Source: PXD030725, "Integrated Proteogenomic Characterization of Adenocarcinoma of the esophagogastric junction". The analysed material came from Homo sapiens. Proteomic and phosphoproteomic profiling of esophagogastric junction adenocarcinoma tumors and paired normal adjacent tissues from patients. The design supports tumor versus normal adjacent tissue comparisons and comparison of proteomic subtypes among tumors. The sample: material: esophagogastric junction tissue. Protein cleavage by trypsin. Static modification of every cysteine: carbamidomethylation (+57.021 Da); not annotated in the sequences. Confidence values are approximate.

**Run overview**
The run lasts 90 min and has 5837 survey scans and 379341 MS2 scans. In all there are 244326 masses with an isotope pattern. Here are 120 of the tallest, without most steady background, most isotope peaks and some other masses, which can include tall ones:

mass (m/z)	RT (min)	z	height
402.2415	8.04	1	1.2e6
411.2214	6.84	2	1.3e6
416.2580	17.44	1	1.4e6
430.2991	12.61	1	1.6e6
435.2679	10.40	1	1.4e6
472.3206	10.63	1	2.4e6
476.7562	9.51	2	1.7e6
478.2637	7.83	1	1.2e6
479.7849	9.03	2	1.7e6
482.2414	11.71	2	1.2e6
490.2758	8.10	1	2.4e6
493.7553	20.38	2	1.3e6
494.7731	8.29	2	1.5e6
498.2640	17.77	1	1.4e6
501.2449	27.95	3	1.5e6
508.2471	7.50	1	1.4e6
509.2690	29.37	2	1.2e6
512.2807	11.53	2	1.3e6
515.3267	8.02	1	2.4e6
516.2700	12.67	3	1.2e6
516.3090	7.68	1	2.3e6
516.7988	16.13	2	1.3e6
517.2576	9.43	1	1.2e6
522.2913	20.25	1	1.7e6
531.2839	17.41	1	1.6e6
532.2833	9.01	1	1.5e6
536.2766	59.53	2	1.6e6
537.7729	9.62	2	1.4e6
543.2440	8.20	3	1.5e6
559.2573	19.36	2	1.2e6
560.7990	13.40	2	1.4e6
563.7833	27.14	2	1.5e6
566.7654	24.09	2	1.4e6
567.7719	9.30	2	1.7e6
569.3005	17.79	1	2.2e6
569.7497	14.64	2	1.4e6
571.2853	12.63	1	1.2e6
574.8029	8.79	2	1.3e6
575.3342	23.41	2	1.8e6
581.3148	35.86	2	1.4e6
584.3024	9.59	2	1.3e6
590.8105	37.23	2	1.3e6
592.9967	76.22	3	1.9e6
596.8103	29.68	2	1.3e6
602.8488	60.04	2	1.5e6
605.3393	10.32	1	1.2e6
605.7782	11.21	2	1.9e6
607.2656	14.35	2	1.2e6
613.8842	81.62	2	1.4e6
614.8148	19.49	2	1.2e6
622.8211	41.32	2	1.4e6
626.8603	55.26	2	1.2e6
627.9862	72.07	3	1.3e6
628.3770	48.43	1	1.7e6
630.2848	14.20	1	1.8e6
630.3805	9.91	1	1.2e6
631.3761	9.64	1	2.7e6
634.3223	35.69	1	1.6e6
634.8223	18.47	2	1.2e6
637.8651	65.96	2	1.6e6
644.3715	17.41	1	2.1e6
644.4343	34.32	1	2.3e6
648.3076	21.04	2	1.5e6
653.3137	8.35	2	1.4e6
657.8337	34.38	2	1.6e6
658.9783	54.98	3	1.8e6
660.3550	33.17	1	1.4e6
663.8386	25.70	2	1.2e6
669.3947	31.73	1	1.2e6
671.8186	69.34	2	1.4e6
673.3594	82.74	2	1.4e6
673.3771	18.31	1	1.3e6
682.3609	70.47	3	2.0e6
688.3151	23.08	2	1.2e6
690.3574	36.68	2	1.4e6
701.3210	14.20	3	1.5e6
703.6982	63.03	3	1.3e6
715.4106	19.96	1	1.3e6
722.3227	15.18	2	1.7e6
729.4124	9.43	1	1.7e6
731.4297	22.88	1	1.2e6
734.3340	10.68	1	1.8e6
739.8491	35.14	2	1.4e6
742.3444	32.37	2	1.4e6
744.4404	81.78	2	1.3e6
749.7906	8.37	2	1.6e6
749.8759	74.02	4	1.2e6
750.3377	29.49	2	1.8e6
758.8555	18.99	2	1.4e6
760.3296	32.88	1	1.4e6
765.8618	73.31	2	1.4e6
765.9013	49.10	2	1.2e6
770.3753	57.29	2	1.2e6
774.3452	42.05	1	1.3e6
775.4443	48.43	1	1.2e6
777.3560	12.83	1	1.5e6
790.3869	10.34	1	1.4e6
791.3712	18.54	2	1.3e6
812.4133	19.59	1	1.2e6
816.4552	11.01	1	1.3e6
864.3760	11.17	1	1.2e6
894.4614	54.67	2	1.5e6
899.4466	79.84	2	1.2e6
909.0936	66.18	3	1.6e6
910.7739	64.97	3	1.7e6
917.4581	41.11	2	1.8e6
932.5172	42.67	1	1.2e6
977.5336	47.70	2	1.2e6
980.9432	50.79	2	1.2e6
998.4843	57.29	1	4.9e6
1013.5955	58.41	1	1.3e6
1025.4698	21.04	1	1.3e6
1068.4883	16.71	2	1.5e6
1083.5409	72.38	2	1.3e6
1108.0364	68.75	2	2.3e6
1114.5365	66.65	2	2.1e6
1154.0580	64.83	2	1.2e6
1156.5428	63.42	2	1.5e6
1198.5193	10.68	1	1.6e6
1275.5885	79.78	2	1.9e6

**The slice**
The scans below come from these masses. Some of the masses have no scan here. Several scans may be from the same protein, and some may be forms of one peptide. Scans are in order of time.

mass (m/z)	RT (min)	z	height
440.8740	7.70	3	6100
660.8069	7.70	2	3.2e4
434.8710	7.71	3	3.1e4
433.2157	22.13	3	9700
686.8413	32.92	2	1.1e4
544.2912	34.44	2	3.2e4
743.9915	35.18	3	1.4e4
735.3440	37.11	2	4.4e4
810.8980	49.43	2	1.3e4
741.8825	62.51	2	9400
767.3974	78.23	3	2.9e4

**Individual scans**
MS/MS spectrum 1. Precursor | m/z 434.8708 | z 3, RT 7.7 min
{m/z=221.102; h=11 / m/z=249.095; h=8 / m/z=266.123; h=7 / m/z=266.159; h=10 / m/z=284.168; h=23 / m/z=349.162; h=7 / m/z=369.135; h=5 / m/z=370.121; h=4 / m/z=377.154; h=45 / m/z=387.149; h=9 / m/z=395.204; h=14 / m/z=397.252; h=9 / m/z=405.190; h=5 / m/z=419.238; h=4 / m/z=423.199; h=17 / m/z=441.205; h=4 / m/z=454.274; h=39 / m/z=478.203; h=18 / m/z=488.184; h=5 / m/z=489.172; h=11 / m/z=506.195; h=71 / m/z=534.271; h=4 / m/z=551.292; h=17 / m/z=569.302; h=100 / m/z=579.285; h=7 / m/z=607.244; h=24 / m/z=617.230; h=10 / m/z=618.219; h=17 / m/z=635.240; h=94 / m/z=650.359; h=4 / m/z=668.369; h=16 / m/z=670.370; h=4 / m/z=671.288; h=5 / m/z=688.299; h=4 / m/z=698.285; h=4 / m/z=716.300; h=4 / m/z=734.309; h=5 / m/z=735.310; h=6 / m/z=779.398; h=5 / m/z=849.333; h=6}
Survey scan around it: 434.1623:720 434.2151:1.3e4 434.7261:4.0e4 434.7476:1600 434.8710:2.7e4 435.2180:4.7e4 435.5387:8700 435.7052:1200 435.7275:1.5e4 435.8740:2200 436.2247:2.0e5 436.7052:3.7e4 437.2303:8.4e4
Ion assignments: 284.168 (y2 +HK); 397.252 (y3 +L); 454.274 (y4 +G); 569.302 (y5 +D); 668.369 (y6 +V); 506.195 (b4); 635.240 (b5 +E); 734.309 (b6 +V); 849.333 (b7 +D); 266.159 (y2-H2O); 551.292 (y5-H2O); 650.359 (y6-H2O); 779.398 (y7-H2O); 249.095 (b2-H2O); 377.154 (b3-H2O); 488.184 (b4-H2O); 489.172 (b4-NH3); 617.230 (b5-H2O); 618.219 (b5-NH3); 716.300 (b6-H2O); 478.203 (a4); 607.244 (a5); 266.123 (internal HQ); 423.199 (internal DGLH)
ID: EHQE(-h2o)EVDGLHK (50%) or E(-h2o)HQEEVDGLHK (30%) or EHQEE(-h2o)VDGLHK (5%)
Too few site-determining ions to place the modification firmly.

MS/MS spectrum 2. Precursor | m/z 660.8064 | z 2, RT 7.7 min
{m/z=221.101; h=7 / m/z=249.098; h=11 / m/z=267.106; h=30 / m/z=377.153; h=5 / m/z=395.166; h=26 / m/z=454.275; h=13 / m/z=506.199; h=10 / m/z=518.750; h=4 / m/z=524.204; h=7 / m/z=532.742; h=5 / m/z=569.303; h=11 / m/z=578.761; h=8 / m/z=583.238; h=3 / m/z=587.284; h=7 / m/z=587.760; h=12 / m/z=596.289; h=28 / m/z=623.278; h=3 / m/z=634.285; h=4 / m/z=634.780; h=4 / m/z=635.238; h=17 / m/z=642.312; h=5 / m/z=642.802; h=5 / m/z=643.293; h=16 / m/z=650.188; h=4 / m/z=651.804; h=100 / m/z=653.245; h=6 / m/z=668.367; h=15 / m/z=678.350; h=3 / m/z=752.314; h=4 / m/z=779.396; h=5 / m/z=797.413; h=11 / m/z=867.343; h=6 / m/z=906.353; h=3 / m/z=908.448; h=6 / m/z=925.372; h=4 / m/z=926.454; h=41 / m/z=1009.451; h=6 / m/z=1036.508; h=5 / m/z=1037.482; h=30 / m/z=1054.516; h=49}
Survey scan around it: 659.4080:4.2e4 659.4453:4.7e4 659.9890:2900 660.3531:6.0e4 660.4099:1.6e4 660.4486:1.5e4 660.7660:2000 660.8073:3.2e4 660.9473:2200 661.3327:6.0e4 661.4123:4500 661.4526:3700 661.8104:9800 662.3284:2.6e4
Ion assignments: 454.275 (y4); 569.303 (y5 +D); 668.367 (y6 +V); 797.413 (y7 +E); 926.454 (y8 +E); 1054.516 (y9 +Q); 596.289 (y10 2+ +H); 267.106 (b2 +EH); 395.166 (b3 +Q); 524.204 (b4 +E); 653.245 (b5 +E); 752.314 (b6 +V); 867.343 (b7 +D); 587.760 (b10 2+ +GLH); 779.396 (y7-H2O); 908.448 (y8-H2O); 1036.508 (y9-H2O); 1037.482 (y9-NH3); 518.750 (y9-H2O 2+); 587.284 (y10-H2O 2+); 249.098 (b2-H2O); 377.153 (b3-H2O); 506.199 (b4-H2O); 635.238 (b5-H2O); 906.353 (b8-H2O); 578.761 (b10-H2O 2+); 651.804 (prec-H2O 2+)
ID: EHQEEVDGLHK (99%)

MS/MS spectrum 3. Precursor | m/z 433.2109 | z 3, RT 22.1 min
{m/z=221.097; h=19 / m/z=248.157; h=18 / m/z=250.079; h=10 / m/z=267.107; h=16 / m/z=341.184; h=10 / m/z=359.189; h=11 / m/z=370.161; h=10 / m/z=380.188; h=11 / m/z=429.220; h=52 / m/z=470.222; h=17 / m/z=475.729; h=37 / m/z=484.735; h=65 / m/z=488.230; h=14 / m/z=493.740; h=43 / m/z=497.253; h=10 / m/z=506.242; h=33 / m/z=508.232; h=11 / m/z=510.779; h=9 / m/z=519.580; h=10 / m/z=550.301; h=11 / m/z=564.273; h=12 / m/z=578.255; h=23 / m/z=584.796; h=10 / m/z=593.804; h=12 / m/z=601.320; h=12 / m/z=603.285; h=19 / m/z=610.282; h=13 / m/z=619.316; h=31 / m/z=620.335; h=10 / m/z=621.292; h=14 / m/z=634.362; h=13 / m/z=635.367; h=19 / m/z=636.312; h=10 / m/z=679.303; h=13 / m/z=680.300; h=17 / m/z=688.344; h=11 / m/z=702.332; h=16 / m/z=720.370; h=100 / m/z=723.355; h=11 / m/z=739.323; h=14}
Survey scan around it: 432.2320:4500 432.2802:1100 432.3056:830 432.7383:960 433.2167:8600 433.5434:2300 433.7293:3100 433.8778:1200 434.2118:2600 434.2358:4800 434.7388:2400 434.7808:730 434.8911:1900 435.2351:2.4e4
Ion assignments: no assignments
ID: none found

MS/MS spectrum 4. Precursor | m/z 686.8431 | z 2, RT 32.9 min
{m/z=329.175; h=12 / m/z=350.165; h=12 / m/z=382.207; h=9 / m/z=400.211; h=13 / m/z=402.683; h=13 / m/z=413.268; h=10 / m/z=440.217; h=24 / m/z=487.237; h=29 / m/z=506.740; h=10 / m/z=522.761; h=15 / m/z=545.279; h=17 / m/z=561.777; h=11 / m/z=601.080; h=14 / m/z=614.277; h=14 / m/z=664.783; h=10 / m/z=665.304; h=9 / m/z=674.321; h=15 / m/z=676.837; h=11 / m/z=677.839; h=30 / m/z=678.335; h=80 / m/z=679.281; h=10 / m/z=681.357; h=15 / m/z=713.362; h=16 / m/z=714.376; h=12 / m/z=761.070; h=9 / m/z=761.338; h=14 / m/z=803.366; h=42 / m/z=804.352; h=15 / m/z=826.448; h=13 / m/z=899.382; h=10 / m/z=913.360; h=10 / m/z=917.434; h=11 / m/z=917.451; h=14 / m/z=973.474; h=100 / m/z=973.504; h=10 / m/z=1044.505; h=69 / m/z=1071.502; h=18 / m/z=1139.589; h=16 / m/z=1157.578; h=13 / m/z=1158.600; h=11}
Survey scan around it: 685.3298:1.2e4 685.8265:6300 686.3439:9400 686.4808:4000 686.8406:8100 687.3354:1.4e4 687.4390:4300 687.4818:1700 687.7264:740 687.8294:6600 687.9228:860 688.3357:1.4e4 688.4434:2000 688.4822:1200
Ion assignments: 545.279 (y4); 674.321 (y5 +E); 803.366 (y6 +E); 973.474 (y8 +GL); 487.237 (y8 2+); 1044.505 (y9 +A); 522.761 (y9 2+); 1157.578 (y10 +I); 329.175 (b3 +QSI); 400.211 (b4 +A); 1139.589 (y10-H2O); 382.207 (b4-H2O); 440.217 (b5-NH3); 681.357 (b7-H2O); 1071.502 (b10-H2O); 677.839 (prec-H2O 2+); 678.335 (prec-NH3 2+)
ID: QSIAGLEENFHK (99%)

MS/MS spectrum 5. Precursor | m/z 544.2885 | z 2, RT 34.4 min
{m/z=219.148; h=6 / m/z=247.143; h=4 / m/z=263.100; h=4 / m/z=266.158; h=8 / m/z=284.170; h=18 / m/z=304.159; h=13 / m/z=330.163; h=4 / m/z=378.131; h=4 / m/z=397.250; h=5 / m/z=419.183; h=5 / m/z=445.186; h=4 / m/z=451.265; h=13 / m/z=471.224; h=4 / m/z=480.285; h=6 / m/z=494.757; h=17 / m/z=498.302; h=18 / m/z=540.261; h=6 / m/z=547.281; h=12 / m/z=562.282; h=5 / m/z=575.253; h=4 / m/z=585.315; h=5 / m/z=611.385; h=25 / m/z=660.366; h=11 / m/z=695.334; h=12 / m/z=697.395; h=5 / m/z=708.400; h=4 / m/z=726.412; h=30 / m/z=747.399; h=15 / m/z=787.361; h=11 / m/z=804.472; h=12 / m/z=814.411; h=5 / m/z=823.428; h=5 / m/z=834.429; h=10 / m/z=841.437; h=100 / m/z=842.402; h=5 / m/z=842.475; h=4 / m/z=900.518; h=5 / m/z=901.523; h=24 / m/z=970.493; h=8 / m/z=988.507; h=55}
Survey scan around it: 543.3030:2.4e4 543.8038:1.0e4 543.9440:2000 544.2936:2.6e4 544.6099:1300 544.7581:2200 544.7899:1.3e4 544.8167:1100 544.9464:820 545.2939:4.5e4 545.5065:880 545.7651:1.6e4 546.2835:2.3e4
Ion assignments: 284.170 (y2 +HK); 397.250 (y3 +L); 498.302 (y4 +T); 611.385 (y5 +L); 726.412 (y6 +D); 841.437 (y7 +D); 988.507 (y8 +F); 494.757 (y8 2+); 247.143 (b2 +VF); 266.158 (y2-H2O); 708.400 (y6-H2O); 823.428 (y7-H2O); 970.493 (y8-H2O); 219.148 (a2); 263.100 (internal FD); 330.163 (internal DLT); 378.131 (internal FDD)
ID: VFDDLTLHK (99%)

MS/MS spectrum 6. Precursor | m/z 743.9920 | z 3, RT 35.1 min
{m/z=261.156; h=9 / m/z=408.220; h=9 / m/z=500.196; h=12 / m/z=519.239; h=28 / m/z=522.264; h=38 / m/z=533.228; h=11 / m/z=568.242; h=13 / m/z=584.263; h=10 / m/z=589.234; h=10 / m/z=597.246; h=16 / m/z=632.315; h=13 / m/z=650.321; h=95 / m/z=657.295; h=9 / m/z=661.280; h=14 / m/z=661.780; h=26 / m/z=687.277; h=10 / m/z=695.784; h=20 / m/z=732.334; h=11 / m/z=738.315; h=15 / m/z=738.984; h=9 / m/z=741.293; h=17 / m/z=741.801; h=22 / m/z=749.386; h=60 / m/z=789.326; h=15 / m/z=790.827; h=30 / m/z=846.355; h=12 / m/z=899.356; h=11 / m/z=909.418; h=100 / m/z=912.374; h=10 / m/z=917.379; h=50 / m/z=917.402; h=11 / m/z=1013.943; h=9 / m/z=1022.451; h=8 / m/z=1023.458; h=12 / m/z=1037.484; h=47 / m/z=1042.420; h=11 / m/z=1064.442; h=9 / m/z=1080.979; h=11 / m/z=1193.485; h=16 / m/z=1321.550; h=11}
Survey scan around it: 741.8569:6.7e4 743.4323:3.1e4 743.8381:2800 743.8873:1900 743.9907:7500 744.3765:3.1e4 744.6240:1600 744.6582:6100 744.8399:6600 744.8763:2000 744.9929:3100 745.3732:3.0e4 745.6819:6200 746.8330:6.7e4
Ion assignments: 261.156 (y2 +NK); 408.220 (y3 +F); 522.264 (y4 +N); 650.321 (y5 +Q); 749.386 (y6 +V); 909.418 (y7 +C); 1037.484 (y8 +Q); 519.239 (y8 2+); 657.295 (y10 2+ +FE); 1022.451 (y16 2+); 789.326 (b7); 917.379 (b8 +Q); 1064.442 (b9 +F); 1193.485 (b10 +E); 597.246 (b10 2+); 1321.550 (b11 +Q); 661.280 (b11 2+); 741.293 (b12 2+ +C); 790.827 (b13 2+ +V); 1042.420 (b17 2+); 1013.943 (y16-NH3 2+); 899.356 (b8-H2O); 846.355 (b14-NH3 2+); 738.315 (prec-NH3 3+); 533.228 (internal QFEQ); 741.801 (b12 2+ 13C)
ID: ADETKDEQFEQCVQNFNK (99%)

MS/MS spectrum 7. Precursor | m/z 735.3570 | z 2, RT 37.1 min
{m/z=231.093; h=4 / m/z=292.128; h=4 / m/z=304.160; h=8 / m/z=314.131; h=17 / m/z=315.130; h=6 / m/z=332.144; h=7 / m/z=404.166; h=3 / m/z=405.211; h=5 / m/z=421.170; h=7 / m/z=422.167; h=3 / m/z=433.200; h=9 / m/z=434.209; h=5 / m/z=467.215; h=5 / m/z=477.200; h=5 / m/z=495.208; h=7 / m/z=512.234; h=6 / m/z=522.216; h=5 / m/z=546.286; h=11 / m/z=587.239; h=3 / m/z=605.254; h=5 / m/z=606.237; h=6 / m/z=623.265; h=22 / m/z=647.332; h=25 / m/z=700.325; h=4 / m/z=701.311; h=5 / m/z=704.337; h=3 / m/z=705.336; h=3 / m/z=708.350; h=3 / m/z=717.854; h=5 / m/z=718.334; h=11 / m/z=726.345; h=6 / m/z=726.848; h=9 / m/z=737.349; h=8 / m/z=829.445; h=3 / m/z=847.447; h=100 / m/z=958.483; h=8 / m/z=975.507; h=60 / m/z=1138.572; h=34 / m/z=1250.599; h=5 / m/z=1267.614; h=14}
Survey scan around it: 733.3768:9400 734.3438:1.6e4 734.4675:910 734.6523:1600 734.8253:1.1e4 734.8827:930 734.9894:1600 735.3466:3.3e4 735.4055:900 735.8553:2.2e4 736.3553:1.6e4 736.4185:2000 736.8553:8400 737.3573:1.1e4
Ion assignments: 304.160 (y2 +ER); 433.200 (y3 +E); 546.286 (y4 +L); 647.332 (y5 +T); 847.447 (y7 +LS); 975.507 (y8 +Q); 1138.572 (y9 +Y); 1267.614 (y10 +E); 332.144 (b3 +TTE); 495.208 (b4 +Y); 623.265 (b5 +Q); 829.445 (y7-H2O); 958.483 (y8-NH3); 1250.599 (y10-NH3); 314.131 (b3-H2O); 477.200 (b4-H2O); 605.254 (b5-H2O); 606.237 (b5-NH3); 718.334 (b6-H2O); 467.215 (a4); 726.345 (prec-H2O 2+); 726.848 (prec-NH3 2+); 292.128 (internal YQ); 405.211 (internal YQL); 421.170 (internal EYQ); 522.216 (internal TEYQ)
ID: TTEYQLSTLEER (99%)

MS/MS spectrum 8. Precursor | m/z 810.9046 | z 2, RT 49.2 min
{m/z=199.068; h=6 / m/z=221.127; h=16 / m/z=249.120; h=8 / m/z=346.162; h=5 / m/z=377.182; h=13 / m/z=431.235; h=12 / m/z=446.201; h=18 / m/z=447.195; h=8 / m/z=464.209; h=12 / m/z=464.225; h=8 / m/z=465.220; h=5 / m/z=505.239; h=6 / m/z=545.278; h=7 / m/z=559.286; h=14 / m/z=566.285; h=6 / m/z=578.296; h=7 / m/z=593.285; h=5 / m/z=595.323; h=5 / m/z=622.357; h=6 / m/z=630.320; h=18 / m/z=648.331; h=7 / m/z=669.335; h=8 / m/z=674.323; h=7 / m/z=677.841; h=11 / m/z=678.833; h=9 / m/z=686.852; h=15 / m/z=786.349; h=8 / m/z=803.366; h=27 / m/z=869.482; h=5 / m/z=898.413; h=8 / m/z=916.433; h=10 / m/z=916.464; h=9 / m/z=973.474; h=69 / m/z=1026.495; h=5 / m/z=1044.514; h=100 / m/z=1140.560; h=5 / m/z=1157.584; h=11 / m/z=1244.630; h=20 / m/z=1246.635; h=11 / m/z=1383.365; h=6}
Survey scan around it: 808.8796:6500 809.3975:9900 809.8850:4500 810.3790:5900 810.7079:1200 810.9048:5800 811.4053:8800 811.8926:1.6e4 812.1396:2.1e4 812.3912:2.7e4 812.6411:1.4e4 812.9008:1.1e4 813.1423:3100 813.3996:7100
Against scan 4, this peptide measures about 248.12 Da heavier. Shared peaks include scan 4's y4, y5, y6, y8, y9 and y10. Shifted by that mass: that scan's b4 to 648.331 (b6 here).
Ion assignments: 431.235 (y3 +FHK); 545.278 (y4 +N); 674.323 (y5 +E); 803.366 (y6 +E); 916.464 (y7 +L); 973.474 (y8 +G); 1044.514 (y9 +A); 1157.584 (y10 +I); 1244.630 (y11 +S); 686.852 (y12 2+ +Q); 249.120 (b2 +TF); 377.182 (b3 +Q); 464.209 (b4 +S); 648.331 (b6 +IA); 786.349 (y6-NH3); 1026.495 (y9-H2O); 1140.560 (y10-NH3); 677.841 (y12-H2O 2+); 446.201 (b4-H2O); 447.195 (b4-NH3); 559.286 (b5-H2O); 630.320 (b6-H2O); 221.127 (a2)
ID: TFQSIAGLEENFHK (99%)

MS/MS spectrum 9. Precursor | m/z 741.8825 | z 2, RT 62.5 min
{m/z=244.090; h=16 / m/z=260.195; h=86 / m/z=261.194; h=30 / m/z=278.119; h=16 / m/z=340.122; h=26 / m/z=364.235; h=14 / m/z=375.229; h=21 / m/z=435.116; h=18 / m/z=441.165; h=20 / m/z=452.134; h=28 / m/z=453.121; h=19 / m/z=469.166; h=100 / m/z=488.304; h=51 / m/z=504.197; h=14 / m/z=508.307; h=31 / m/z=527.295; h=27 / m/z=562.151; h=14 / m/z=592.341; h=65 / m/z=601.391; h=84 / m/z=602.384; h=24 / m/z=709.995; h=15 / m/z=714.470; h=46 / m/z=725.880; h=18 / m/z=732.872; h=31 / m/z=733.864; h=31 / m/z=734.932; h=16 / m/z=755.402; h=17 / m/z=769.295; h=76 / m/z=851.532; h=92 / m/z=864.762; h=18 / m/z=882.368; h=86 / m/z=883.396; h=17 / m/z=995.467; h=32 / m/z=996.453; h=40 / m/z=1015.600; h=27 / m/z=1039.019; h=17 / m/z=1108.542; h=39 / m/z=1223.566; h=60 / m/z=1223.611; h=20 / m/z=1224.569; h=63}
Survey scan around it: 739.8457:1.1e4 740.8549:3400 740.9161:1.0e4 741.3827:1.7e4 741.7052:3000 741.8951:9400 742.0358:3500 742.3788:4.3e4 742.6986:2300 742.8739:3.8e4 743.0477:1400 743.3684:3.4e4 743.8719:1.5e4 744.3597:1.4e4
Ion assignments: 260.195 (y2 +IK); 375.229 (y3 +D); 488.304 (y4 +L); 601.391 (y5 +L); 714.470 (y6 +I); 851.532 (y7 +H); 340.122 (b3 +(pyro)-QNN); 469.166 (b4 +E); 769.295 (b6 +YH); 882.368 (b7 +I); 995.467 (b8 +L); 1108.542 (b9 +L); 1223.566 (b10 +D); 452.134 (b4-NH3); 732.872 (prec-H2O 2+); 364.235 (internal HIL); 527.295 (internal YHIL); 1224.569 (b10 13C)
ID: (pyro)-QNNEYHILLDIK (99%)

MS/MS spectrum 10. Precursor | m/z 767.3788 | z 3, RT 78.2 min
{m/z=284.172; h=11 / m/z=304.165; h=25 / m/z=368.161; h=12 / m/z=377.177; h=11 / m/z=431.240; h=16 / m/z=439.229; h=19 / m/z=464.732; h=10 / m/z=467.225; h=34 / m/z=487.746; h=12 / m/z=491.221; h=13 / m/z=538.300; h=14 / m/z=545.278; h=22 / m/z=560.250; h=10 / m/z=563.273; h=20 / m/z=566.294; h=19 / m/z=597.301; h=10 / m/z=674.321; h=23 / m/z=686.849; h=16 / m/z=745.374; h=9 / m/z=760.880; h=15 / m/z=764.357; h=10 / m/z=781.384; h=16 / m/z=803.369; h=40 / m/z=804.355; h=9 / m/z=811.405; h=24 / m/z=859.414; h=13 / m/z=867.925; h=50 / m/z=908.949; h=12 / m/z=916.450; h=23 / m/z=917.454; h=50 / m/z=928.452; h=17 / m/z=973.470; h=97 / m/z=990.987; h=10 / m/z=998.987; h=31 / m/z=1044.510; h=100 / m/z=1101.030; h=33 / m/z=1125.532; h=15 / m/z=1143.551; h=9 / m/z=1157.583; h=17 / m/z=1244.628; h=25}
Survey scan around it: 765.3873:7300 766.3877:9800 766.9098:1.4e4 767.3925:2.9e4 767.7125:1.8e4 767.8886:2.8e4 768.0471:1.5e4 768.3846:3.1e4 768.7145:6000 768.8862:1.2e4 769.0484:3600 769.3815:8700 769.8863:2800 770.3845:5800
Against scan 8, the neutral mass is about 679.32 Da heavier. Recurring here: scan 8's y5, y6, y7, y8, y9, y10, y11 and y12 2+. Shifted by that mass: scan 8's b2 to 928.452 (b8 here), b4 to 1143.551 (b10 here).
Ion assignments: 284.172 (y2 +HK); 431.240 (y3 +F); 545.278 (y4 +N); 674.321 (y5 +E); 803.369 (y6 +E); 916.450 (y7 +L); 973.470 (y8 +G); 1044.510 (y9 +A); 1157.583 (y10 +I); 1244.628 (y11 +S); 686.849 (y12 2+ +Q); 867.925 (y15 2+ +NTF); 917.454 (y16 2+ +V); 998.987 (y17 2+ +Y); 1101.030 (y19 2+ +GF); 304.165 (b3 +VGF); 467.225 (b4 +Y); 566.294 (b5 +V); 781.384 (b7 +NT); 928.452 (b8 +F); 1143.551 (b10 +QS); 859.414 (y15-NH3 2+); 908.949 (y16-NH3 2+); 764.357 (b7-NH3); 1125.532 (b10-H2O); 439.229 (a4); 538.300 (a5); 368.161 (internal GFY); 377.177 (internal YVN); 491.221 (internal NTFQ)
ID: VGFYVNTFQSIAGLEENFHK (99%)

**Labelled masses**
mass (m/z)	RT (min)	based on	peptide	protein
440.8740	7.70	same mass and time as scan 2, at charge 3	EHQEEVDGLHK	KRT20 (or a close relative)
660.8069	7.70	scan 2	EHQEEVDGLHK	KRT20 (or a close relative)
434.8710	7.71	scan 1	EHQE(-h2o)EVDGLHK (site uncertain)	KRT20 (or a close relative)
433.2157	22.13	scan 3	no label	-
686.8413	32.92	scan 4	QSIAGLEENFHK	BIN1
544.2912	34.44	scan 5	VFDDLTLHK	KRT20 (or a close relative)
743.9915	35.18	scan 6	ADETKDEQFEQCVQNFNK	BIN1
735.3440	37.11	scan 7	TTEYQLSTLEER	KRT20 (or a close relative)
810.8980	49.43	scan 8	TFQSIAGLEENFHK	BIN1
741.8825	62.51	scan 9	(pyro)-QNNEYHILLDIK	KRT20 (or a close relative)
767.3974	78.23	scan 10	VGFYVNTFQSIAGLEENFHK	BIN1

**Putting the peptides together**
- Scans 1, 2, 5, 7 and 9: 4 peptides of Keratin, type I cytoskeletal 20 (KRT20, P35900). These scans cover residues 179-187, 207-217, 349-360 and 381-392 of its 424 residues.
- Scans 4, 6, 8 and 10: 4 peptides of Myc box-dependent-interacting protein 1 (BIN1, O00499). These scans cover residues 36-53 and 235-254 of its 593 residues.